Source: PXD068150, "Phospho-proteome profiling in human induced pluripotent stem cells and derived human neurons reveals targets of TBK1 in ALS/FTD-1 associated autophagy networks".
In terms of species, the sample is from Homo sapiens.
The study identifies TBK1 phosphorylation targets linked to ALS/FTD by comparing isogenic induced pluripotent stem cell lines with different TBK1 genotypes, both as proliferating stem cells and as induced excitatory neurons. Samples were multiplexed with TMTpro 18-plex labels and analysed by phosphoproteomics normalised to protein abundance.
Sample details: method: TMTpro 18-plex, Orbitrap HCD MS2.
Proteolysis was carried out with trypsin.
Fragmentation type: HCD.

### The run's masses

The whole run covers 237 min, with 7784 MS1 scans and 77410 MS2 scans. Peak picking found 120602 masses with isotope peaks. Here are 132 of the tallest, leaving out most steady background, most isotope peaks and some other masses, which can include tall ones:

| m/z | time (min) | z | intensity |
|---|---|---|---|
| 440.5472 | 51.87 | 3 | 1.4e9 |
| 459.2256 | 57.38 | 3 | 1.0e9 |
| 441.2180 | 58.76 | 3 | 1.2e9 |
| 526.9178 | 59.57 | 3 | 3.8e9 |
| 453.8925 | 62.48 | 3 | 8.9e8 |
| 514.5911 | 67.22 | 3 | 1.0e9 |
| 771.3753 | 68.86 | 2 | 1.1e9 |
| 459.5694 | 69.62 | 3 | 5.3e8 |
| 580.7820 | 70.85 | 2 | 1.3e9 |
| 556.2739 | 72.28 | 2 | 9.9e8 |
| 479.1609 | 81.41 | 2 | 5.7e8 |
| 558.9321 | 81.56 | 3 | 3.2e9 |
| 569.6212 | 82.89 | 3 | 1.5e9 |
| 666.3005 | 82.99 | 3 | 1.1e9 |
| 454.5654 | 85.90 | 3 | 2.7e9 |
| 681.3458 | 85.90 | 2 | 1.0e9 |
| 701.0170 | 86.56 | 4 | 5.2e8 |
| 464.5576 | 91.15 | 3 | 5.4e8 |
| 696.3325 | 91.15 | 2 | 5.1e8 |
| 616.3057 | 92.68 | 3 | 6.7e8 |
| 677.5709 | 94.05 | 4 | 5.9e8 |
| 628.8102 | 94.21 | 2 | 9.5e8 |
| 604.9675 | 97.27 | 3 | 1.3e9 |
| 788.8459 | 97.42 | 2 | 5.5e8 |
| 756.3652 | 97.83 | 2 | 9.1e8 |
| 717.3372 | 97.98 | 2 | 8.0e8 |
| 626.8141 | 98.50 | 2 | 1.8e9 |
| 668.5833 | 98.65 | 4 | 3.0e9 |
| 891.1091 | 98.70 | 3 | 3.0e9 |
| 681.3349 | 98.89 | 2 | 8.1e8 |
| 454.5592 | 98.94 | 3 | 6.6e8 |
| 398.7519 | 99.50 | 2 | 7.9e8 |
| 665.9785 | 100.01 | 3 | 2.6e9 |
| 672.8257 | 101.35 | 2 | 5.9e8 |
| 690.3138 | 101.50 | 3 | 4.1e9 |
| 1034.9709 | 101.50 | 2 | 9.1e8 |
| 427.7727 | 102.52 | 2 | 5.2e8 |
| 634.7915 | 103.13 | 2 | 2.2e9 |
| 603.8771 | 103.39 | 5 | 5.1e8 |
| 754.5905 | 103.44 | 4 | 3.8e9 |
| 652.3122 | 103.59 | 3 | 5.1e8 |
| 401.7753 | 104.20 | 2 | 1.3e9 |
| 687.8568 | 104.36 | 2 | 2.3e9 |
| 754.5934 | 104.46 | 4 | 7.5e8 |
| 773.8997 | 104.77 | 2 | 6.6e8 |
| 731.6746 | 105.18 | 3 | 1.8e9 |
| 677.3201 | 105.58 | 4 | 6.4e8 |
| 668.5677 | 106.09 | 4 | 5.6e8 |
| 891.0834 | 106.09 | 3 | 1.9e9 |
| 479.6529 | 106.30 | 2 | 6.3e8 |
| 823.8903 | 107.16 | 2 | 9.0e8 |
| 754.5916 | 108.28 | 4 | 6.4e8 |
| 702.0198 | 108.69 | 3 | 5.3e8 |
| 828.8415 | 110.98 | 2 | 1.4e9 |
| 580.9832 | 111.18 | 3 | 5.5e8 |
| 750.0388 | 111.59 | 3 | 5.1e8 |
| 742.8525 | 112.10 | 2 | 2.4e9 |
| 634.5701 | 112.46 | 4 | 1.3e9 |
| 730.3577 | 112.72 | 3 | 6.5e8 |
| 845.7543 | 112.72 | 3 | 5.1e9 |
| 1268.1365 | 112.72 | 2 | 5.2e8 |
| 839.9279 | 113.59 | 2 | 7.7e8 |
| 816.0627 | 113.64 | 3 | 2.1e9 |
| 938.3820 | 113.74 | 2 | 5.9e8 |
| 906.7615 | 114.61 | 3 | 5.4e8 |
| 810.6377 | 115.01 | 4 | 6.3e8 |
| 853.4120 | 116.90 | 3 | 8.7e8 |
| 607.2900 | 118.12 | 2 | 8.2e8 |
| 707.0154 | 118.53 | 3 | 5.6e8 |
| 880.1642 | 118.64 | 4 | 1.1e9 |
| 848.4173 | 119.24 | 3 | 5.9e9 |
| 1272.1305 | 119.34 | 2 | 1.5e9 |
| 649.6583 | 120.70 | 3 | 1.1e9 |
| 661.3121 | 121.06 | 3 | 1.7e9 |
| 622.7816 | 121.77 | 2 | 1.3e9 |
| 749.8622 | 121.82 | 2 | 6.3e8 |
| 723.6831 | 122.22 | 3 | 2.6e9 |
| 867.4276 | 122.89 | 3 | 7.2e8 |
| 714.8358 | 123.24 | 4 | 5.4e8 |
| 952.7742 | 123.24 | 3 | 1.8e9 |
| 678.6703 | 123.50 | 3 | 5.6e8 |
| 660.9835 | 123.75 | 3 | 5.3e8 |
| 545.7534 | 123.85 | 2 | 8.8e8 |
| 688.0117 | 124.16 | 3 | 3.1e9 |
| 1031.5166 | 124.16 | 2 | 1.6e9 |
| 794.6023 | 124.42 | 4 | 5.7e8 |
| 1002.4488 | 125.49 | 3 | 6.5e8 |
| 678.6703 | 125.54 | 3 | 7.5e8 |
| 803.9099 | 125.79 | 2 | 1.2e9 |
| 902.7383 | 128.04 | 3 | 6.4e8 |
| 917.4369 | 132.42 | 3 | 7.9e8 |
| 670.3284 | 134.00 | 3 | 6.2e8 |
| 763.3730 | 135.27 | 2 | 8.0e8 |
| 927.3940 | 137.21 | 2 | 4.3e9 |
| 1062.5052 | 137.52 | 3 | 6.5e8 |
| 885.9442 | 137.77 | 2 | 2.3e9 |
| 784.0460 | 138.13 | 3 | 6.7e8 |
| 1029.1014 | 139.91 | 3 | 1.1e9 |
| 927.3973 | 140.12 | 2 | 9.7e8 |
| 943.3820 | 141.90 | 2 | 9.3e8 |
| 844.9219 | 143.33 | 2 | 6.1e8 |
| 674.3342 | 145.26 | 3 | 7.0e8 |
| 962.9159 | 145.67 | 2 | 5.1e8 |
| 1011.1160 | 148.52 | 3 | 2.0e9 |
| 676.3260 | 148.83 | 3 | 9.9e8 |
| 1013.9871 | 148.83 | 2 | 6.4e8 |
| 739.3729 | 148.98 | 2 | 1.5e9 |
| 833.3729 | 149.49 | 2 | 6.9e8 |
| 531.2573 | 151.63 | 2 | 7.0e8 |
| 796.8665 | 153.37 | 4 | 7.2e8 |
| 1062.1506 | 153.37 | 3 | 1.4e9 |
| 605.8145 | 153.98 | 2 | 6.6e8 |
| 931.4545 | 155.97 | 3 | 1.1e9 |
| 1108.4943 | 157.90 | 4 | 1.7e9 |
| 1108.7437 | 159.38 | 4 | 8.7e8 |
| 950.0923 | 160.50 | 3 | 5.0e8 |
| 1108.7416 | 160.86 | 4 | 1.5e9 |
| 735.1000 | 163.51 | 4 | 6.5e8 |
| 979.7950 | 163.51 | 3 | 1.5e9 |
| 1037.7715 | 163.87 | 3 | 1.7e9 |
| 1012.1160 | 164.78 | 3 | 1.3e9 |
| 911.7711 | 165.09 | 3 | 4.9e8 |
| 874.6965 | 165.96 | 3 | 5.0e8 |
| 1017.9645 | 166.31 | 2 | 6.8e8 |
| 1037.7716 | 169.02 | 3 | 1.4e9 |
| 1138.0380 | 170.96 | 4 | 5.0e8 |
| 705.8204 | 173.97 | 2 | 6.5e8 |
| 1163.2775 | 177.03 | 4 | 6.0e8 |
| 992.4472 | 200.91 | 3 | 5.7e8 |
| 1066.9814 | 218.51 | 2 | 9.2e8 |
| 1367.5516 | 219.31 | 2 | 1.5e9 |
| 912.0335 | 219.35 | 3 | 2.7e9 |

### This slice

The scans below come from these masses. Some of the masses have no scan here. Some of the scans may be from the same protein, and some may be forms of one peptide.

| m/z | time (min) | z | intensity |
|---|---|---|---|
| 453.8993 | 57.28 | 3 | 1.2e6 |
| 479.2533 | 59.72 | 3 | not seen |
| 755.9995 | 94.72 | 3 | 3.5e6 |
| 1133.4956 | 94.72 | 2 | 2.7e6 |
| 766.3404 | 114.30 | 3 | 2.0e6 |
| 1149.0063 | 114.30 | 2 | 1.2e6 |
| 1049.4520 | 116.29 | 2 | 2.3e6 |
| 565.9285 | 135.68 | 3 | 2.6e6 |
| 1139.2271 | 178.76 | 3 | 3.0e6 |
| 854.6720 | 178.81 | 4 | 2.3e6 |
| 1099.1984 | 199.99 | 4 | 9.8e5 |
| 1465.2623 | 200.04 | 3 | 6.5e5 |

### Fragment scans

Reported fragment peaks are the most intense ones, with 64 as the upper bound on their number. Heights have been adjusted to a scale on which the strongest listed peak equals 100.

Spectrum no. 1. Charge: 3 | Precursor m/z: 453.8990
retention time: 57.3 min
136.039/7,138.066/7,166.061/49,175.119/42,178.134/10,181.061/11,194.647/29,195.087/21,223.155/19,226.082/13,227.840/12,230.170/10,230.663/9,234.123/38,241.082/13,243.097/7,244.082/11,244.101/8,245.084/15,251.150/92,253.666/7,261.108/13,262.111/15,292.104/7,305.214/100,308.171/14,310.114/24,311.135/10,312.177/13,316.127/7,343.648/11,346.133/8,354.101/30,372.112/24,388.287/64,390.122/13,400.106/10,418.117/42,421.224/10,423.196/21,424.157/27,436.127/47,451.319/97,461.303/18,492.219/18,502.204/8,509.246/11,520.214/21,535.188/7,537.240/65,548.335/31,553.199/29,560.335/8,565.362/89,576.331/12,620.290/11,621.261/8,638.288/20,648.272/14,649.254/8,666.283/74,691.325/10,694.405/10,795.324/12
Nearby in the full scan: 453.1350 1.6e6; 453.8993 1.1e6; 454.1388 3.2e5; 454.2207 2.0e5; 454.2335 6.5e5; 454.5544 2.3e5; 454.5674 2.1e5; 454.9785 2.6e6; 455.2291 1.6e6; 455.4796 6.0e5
Annotated peaks:
tag ion 305.214
b3 424.157
y1 451.319
a4 509.246
b4 537.240
y2-NH3 548.335
y2 565.362
a5 638.288
b5-H2O 648.272
b5 666.283
y3 694.405
b6 795.324
Peptide call: [Acetyl]-M[Oxidation]FSLEENK[TMTpro] (30%)
Protein: Lysine-specific demethylase 4A (KDM4A, O75164), if the peptide is right

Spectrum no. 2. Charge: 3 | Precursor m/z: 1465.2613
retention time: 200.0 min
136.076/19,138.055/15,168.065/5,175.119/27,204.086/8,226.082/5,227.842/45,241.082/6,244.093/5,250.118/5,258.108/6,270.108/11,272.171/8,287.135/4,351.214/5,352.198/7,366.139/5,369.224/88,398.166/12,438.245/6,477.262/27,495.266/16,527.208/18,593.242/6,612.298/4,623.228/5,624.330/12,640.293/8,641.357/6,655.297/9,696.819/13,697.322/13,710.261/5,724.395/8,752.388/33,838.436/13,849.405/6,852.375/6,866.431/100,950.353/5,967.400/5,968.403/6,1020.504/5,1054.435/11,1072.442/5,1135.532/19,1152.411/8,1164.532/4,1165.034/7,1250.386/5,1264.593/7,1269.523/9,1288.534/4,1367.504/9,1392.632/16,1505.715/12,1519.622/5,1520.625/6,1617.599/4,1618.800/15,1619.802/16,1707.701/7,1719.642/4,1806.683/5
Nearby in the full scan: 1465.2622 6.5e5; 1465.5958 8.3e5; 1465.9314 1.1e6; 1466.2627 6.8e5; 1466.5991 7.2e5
Annotated peaks:
Y immonium 136.076
y1 175.119
int(DQ) 244.093
int(QE) 258.108
int(PGD) 270.108
y2 272.171
y3-H2O 351.214
y3-NH3 352.198
y3 369.224
int(PGDQ) 398.166
y4-H3PO4 438.245
b2 477.262
y5-H3PO4 495.266
int(PGDQE) 527.208
y5 593.242
b3 624.330
int(PGDQEL) 640.293
y6-H3PO4 655.297
a4 724.395
b4 752.388
a5 838.436
b5-NH3 849.405
b5 866.431
y8-H3PO4 950.353
b7 1020.504
b8 1135.532
y10-H3PO4 1152.411
y10 1250.386
y12-H3PO4 1367.504
b10 1392.632
b11 1505.715
y14-H3PO4 1617.599
b12 1618.800
b12 iso1 1619.802
Peptide call: [TMTpro]-GDFQNPGDQELLSSEENYYSTSYSQSDS[Phospho]QC[Carbamidomethyl]GS[Phospho]PPR (95%)
Protein: Rho GTPase-activating protein 12 (ARHGAP12, Q8IWW6)

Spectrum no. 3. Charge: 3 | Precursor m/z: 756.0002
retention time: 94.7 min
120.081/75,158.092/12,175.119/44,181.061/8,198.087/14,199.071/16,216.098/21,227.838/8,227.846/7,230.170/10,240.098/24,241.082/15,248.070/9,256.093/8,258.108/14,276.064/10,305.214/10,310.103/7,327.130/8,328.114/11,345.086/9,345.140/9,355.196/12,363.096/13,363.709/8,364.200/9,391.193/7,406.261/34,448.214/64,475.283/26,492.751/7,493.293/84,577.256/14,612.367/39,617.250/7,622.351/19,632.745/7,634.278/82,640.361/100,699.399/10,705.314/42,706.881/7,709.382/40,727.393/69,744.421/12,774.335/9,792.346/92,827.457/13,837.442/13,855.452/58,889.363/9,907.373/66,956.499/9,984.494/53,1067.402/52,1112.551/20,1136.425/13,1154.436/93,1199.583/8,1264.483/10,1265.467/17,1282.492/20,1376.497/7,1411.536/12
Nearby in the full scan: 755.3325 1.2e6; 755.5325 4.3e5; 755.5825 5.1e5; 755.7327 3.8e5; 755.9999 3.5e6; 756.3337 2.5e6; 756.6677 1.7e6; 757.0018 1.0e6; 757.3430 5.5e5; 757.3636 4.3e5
Annotated peaks:
F immonium 120.081
y1-NH3 158.092
y1 175.119
y4-NH3^2 216.098
int(QE-H2O) 240.098
int(SC[Carbamidomethyl]) 248.070
int(QE) 258.108
int(C[Carbamidomethyl]D) 276.064
tag ion 305.214
int(SQE-H2O) 327.130
int(SC[Carbamidomethyl]D-H2O) 345.086
int(SQE) 345.140
int(SC[Carbamidomethyl]D) 363.096
y3 391.193
b1 406.261
y4 448.214
b2-H2O 475.283
b2 493.293
y5 577.256
a3 612.367
y6-NH3 617.250
b3-H2O 622.351
y12-H2O^2 632.745
y6 634.278
b3 640.361
a4 699.399
y7 705.314
b4-H2O 709.382
b4 727.393
y8-H2O 774.335
y8 792.346
a5 827.457
b5-H2O 837.442
b5 855.452
y9-H2O 889.363
y9 907.373
a6 956.499
b6 984.494
y10 1067.402
b7 1112.551
y11-H2O 1136.425
y11 1154.436
b8 1199.583
y12-H2O 1264.483
y12-NH3 1265.467
y12 1282.492
y13 1411.536
Peptide call: [TMTpro]-TSFSQEQSC[Carbamidomethyl]DSAGEGSER (99%)
Protein: Rho GTPase-activating protein 12 (ARHGAP12, Q8IWW6)

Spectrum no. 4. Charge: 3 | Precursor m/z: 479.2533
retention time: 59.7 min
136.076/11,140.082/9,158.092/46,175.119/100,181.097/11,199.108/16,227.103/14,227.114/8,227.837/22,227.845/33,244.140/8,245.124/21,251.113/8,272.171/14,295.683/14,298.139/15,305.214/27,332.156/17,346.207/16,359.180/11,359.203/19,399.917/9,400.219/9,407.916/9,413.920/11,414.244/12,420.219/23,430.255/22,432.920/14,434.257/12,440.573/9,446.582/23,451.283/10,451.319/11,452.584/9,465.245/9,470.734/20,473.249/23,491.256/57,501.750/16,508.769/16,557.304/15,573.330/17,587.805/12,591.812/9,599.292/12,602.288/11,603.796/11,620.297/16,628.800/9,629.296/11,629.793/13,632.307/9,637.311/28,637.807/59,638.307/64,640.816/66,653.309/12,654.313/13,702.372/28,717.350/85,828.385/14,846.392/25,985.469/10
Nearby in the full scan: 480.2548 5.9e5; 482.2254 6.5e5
Annotated peaks:
y1-NH3 158.092
y1 175.119
int(EP-CO) 199.108
int(EP) 227.103
y2-H2O 244.140
y2-NH3 245.124
b2^2 295.683
int(PEA) 298.139
tag ion 305.214
y3-NH3 332.156
y7^2 359.180
b4-NH3^2 400.219
y4 420.219
b1 434.257
b5^2 473.249
y5 491.256
y9^2 501.750
b6^2 508.769
b2-NH3 573.330
b8^2 587.805
y6-H2O 602.288
y6 620.297
b3-NH3 702.372
y7 717.350
y8-H2O 828.385
y8 846.392
y9-NH3 985.469
Peptide call: [TMTpro]-EREPEAASSR (99%)
Protein: Ubiquitin carboxyl-terminal hydrolase 39 (USP39, Q53GS9)

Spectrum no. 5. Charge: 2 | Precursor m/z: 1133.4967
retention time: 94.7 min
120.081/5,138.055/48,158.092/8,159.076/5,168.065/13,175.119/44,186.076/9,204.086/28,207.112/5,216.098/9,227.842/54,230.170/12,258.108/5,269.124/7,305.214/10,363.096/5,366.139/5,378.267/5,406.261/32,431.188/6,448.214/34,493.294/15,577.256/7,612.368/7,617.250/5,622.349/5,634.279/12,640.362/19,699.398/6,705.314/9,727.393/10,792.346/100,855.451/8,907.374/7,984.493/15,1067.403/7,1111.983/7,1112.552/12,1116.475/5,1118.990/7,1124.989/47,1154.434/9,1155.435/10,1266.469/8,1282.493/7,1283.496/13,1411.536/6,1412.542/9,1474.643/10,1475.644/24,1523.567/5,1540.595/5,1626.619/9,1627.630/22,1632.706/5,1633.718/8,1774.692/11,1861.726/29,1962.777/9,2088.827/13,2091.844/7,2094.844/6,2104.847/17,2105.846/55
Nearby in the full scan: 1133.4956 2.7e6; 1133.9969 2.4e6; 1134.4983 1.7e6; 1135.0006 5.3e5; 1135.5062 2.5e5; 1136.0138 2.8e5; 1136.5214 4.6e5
The same neutral mass as scan 3, in a different charge state and at about the same time. The peaks in common include that scan's y6, y7, y8, y9, y10, y11, y12 and y13.
Annotated peaks:
F immonium 120.081
y1-NH3 158.092
int(SA) 159.076
y1 175.119
int(SQ) 216.098
int(QE) 258.108
tag ion 305.214
int(SC[Carbamidomethyl]D) 363.096
a1 378.267
b1 406.261
y4-NH3 431.188
y4 448.214
b2 493.294
y5 577.256
a3 612.368
y6-NH3 617.250
b3-H2O 622.349
y6 634.279
b3 640.362
a4 699.398
y7 705.314
b4 727.393
y8 792.346
b5 855.451
y9 907.374
b6 984.493
y10 1067.403
b7 1112.552
precursor-NH3^2 1124.989
y11 1154.434
y11 iso1 1155.435
y12 1282.493
y13 1411.536
y13 iso1 1412.542
b10 1474.643
y15 1626.619
b12 1632.706
b12 iso1 1633.718
Peptide call: [TMTpro]-TSFSQEQSC[Carbamidomethyl]DSAGEGSER (99%)
Protein: Rho GTPase-activating protein 12 (ARHGAP12, Q8IWW6)

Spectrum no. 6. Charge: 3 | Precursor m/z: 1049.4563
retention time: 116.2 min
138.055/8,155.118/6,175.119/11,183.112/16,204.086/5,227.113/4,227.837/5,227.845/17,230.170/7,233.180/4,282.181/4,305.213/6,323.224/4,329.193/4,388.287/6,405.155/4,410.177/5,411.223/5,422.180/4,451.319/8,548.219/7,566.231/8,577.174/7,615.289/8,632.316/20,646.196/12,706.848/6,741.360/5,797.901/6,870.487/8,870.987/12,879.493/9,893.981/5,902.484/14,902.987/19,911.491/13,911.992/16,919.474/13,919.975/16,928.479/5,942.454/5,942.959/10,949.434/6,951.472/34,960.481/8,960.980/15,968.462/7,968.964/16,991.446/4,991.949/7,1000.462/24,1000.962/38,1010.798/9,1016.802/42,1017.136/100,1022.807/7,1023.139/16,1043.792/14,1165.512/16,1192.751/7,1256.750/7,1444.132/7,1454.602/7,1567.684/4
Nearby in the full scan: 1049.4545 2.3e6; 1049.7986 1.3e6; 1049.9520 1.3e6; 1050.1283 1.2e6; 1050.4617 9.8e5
Annotated peaks:
y1 175.119
tag ion 305.213
y3-NH3 405.155
y3 422.180
y5-NH3 615.289
y5 632.316
b13-H3PO4^2 741.360
b14-H3PO4^2 797.901
b17-H3PO4^2 942.454
b17-H3PO4^2 iso1 942.959
y8 949.434
precursor-H3PO4^3 1016.802
precursor-H3PO4^3 iso1 1017.136
precursor-NH3^3 1043.792
y10 1165.512
y13 1454.602
y14 1567.684
Peptide call: [TMTpro]-S[Phospho]SSSLGSGSSRDSISSDSETSEPLSC[Carbamidomethyl]R (35%) / [TMTpro]-SS[Phospho]SSLGSGSSRDSISSDSETSEPLSC[Carbamidomethyl]R (15%) / [TMTpro]-SSS[Phospho]SLGSGSSRDSISSDSETSEPLSC[Carbamidomethyl]R (15%) / [TMTpro]-SSSS[Phospho]LGSGSSRDSISSDSETSEPLSC[Carbamidomethyl]R (10%)
Positional isomers that this scan does not fully resolve.
Protein: Lysine-specific demethylase 4A (KDM4A, O75164), if the peptide is right

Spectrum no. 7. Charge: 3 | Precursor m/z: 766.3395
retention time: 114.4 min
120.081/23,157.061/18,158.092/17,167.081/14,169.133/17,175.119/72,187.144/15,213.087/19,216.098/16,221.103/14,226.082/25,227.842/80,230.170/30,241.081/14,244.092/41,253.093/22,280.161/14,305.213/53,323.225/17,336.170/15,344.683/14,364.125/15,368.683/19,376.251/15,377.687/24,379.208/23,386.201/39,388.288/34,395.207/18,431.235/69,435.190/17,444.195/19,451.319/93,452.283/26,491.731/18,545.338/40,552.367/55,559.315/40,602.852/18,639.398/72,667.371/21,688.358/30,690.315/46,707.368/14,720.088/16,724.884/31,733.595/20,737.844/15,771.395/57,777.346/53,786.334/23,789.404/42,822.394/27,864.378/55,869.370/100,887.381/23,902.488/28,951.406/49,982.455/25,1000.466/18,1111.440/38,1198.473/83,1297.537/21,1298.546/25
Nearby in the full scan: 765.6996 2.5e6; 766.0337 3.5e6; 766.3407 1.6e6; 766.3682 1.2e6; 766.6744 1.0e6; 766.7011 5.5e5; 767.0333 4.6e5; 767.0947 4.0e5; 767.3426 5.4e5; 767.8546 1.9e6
Annotated peaks:
y1-NH3 158.092
y1 175.119
int(NE-CO) 216.098
int(NE-H2O) 226.082
int(NE) 244.092
tag ion 305.213
b1 376.251
y3 431.235
b3-H3PO4 559.315
b4-H3PO4 688.358
y6 690.315
y7 777.346
b4 786.334
b5-H3PO4 789.404
y8 864.378
b5-H2O 869.370
b5 887.381
b6-H3PO4 902.488
y9 951.406
b6-H2O 982.455
b6 1000.466
y10 1111.440
y11 1198.473
y12 1297.537
y12 iso1 1298.546
Peptide call: [TMTpro]-AS[Phospho]NETLVSC[Carbamidomethyl]SSSGSDQQR (99%)
Protein: Spermatogenesis-associated protein 33 (SPATA33, Q96N06)

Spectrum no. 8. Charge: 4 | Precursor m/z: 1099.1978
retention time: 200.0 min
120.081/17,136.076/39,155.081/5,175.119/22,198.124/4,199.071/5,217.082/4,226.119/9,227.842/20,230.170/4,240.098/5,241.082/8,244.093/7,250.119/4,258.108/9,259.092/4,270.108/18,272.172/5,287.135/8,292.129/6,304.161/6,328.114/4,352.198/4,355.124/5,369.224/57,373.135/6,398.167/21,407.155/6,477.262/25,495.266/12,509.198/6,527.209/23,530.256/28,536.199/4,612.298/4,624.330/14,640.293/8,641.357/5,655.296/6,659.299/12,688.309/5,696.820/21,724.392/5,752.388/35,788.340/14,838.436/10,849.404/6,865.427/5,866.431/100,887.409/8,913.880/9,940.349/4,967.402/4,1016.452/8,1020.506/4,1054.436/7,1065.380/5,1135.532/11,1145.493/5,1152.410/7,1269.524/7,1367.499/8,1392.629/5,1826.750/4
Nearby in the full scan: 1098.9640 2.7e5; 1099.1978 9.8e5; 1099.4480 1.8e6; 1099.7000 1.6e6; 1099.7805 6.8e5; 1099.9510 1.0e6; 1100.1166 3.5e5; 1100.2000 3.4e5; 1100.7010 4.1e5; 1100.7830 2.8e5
Same neutral mass as scan 2, in a different charge state and at about the same time. The peaks in common include that scan's b4, b5, b7, b8, b10, y1, y2 and y3.
Annotated peaks:
F immonium 120.081
Y immonium 136.076
int(PG) 155.081
y1 175.119
int(SE-H2O) 199.071
int(SE) 217.082
int(QE-H2O) 240.098
int(EE-H2O) 241.082
int(DQ) 244.093
int(QE) 258.108
int(EE) 259.092
int(PGD) 270.108
y2 272.172
y3-NH3 352.198
int(DQE-H2O) 355.124
y3 369.224
int(DQE) 373.135
int(PGDQ) 398.167
int(ENY) 407.155
b2 477.262
y5-H3PO4 495.266
int(PGDQE) 527.209
int(EENY) 536.199
b3 624.330
int(PGDQEL) 640.293
y6-H3PO4 655.296
a4 724.392
b4 752.388
a5 838.436
b5-NH3 849.404
b5 866.431
b7 1020.506
y9-H3PO4 1065.380
b8 1135.532
y10-H3PO4 1152.410
y12-H3PO4 1367.499
b10 1392.629
Peptide call: [TMTpro]-GDFQNPGDQELLSSEENYYSTSYSQSDS[Phospho]QC[Carbamidomethyl]GS[Phospho]PPR (80%) / [TMTpro]-GDFQNPGDQELLSSEENYYSTSYSQS[Phospho]DSQC[Carbamidomethyl]GS[Phospho]PPR (5%)
Positional isomers that this scan does not fully resolve.
Protein: Rho GTPase-activating protein 12 (ARHGAP12, Q8IWW6)

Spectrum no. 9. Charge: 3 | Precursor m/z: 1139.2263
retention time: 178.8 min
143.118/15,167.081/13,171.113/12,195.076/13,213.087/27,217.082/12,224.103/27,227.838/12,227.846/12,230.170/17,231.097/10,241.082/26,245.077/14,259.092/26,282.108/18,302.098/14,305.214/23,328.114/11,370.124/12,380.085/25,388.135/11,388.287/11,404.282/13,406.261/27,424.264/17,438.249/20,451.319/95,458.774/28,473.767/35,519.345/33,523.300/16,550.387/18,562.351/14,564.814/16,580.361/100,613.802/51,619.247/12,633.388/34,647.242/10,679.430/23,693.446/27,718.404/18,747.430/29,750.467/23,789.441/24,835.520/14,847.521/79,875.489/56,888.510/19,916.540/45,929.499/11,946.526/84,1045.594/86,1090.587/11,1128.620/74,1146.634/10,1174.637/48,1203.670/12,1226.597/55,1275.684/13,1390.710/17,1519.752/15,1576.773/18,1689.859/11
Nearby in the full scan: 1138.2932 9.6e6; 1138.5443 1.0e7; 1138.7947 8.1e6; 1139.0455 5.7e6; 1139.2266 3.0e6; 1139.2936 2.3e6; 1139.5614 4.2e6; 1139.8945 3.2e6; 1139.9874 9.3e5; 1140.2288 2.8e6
Annotated peaks:
int(AV-CO) 143.118
int(AV) 171.113
int(PD) 213.087
int(TD) 217.082
int(ET) 231.097
int(EE-H2O) 241.082
int(DE) 245.077
int(EE) 259.092
int(DEG) 302.098
tag ion 305.214
int(EEE-H2O) 370.124
int(PDS[Phospho]) 380.085
int(EEE) 388.135
b1 406.261
y5^2 424.264
y1 451.319
y6-H3PO4^2 458.774
b2 519.345
y2-H2O 562.351
y8-H3PO4^2 564.814
y2 580.361
y8^2 613.802
b3 633.388
int(PDS[Phospho]PGI) 647.242
y3 693.446
b4 747.430
y4 750.467
y5 847.521
b5 875.489
y6-H3PO4 916.540
b6-NH3 929.499
b6 946.526
b7 1045.594
y8-H3PO4 1128.620
a8 1146.634
b8 1174.637
y8 1226.597
b9 1275.684
b10 1390.710
b11 1519.752
b12 1576.773
b13 1689.859
Peptide call: [TMTpro]-TINNQAVETDEGIEEEIPDS[Phospho]PGIEK[TMTpro] (99%)
Protein: Rho GTPase-activating protein 12 (ARHGAP12, Q8IWW6)

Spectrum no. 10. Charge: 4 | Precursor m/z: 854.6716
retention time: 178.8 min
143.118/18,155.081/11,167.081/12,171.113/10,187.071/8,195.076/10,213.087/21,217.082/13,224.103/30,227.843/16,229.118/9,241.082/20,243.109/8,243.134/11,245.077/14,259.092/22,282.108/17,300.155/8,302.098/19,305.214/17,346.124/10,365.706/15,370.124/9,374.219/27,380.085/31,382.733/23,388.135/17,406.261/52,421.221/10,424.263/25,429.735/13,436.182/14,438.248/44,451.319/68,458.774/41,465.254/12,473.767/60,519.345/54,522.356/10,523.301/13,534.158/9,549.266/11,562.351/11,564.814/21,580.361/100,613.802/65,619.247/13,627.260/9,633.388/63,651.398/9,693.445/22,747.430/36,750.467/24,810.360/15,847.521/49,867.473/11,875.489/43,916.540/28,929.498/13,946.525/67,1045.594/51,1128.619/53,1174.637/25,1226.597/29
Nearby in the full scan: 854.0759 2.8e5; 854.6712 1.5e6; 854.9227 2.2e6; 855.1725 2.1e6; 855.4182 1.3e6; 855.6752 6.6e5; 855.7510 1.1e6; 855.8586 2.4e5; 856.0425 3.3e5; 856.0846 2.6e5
Same neutral mass as scan 9, in a different charge state and at about the same time. Recurring here: that scan's y1, y2, y3, y4, y5, y5^2, y8 and y8^2.
Annotated peaks:
int(AV-CO) 143.118
int(PG) 155.081
int(AV) 171.113
int(EG) 187.071
int(PD) 213.087
int(TD) 217.082
int(VE) 229.118
int(EE-H2O) 241.082
int(NQ) 243.109
int(IE) 243.134
int(DE) 245.077
int(EE) 259.092
int(AVE) 300.155
int(DEG) 302.098
tag ion 305.214
int(ETD) 346.124
int(EEE-H2O) 370.124
int(PDS[Phospho]) 380.085
int(EEE) 388.135
b1 406.261
y5^2 424.263
y1 451.319
y6-H3PO4^2 458.774
b2 519.345
int(PDS[Phospho]PG) 534.158
y2-H2O 562.351
y8-H3PO4^2 564.814
y2 580.361
y8^2 613.802
b3 633.388
y3 693.445
b4 747.430
y4 750.467
y5 847.521
b5 875.489
y6-H3PO4 916.540
b6-NH3 929.498
b6 946.525
b7 1045.594
y8-H3PO4 1128.619
b8 1174.637
y8 1226.597
Peptide call: [TMTpro]-TINNQAVETDEGIEEEIPDS[Phospho]PGIEK[TMTpro] (99%)
Protein: Rho GTPase-activating protein 12 (ARHGAP12, Q8IWW6)

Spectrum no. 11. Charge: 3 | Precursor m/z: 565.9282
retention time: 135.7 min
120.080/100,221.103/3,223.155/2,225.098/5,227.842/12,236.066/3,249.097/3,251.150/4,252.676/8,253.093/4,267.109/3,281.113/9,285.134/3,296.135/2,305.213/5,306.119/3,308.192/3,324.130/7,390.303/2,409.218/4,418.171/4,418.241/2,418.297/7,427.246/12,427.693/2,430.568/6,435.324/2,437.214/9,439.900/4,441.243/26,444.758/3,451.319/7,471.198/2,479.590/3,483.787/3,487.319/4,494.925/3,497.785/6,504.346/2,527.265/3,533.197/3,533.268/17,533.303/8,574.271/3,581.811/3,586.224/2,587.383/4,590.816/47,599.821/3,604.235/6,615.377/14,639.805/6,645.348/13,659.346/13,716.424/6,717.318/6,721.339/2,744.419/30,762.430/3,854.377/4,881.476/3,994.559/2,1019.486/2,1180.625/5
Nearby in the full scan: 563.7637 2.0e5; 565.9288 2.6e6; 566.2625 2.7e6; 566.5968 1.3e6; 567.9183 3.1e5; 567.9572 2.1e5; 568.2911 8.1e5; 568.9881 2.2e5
Annotated peaks:
F immonium 120.080
int(HL-CO) 223.155
int(DH-CO) 225.098
int(EH-H2O) 249.097
int(HL) 251.150
int(DH) 253.093
int(EH) 267.109
y2 281.113
int(HF) 285.134
tag ion 305.213
int(ADH) 324.130
a1 390.303
y3 418.171
b1 418.297
y7^2 427.693
int(HLAD) 437.214
b5-H3PO4^2 441.243
int(ADHF) 471.198
b2-H3PO4 487.319
b6-H3PO4^2 497.785
y4 533.197
precursor-H3PO4^3 533.268
b7-H3PO4^2 533.303
y5-H2O 586.224
b8-H3PO4^2 590.816
y5 604.235
b3-H3PO4 615.377
b8^2 639.805
b9-H3PO4^2 659.346
y6 717.318
b4-H3PO4 744.419
y7 854.377
b5-H3PO4 881.476
b6-H3PO4 994.559
b8-H3PO4 1180.625
Peptide call: [TMTpro]-IS[Phospho]QEHLADHFD (99%)
Protein: 1-phosphatidylinositol 4,5-bisphosphate phosphodiesterase gamma-1 (PLCG1, P19174)

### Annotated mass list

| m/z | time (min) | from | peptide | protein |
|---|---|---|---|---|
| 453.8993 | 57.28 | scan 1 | [Acetyl]-M[Oxidation]FSLEENK[TMTpro] (only a guess) | KDM4A, if the peptide is right |
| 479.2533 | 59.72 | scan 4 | [TMTpro]-EREPEAASSR | USP39 |
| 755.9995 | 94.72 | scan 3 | [TMTpro]-TSFSQEQSC[Carbamidomethyl]DSAGEGSER | ARHGAP12 |
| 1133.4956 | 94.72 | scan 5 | [TMTpro]-TSFSQEQSC[Carbamidomethyl]DSAGEGSER | ARHGAP12 |
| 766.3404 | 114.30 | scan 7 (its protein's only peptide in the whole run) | [TMTpro]-AS[Phospho]NETLVSC[Carbamidomethyl]SSSGSDQQR | SPATA33 (rests on one peptide) |
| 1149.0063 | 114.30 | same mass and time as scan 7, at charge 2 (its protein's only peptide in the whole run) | [TMTpro]-AS[Phospho]NETLVSC[Carbamidomethyl]SSSGSDQQR | SPATA33 (rests on one peptide) |
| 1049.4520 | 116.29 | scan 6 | [TMTpro]-S[Phospho]SSSLGSGSSRDSISSDSETSEPLSC[Carbamidomethyl]R (only a guess) | KDM4A, if the peptide is right |
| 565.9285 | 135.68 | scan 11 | [TMTpro]-IS[Phospho]QEHLADHFD | PLCG1 |
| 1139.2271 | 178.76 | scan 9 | [TMTpro]-TINNQAVETDEGIEEEIPDS[Phospho]PGIEK[TMTpro] | ARHGAP12 |
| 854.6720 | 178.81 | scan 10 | [TMTpro]-TINNQAVETDEGIEEEIPDS[Phospho]PGIEK[TMTpro] | ARHGAP12 |
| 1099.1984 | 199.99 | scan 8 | [TMTpro]-GDFQNPGDQELLSSEENYYSTSYSQSDS[Phospho]QC[Carbamidomethyl]GS[Phospho]PPR (site uncertain) | ARHGAP12 |
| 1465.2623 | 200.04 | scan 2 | [TMTpro]-GDFQNPGDQELLSSEENYYSTSYSQSDS[Phospho]QC[Carbamidomethyl]GS[Phospho]PPR | ARHGAP12 |

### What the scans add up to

- Scans 2, 3, 5, 8, 9 and 10: 3 peptides of Rho GTPase-activating protein 12 (ARHGAP12, Q8IWW6). These scans cover residues 191-208, 307-341 and 573-597 of its 846 residues.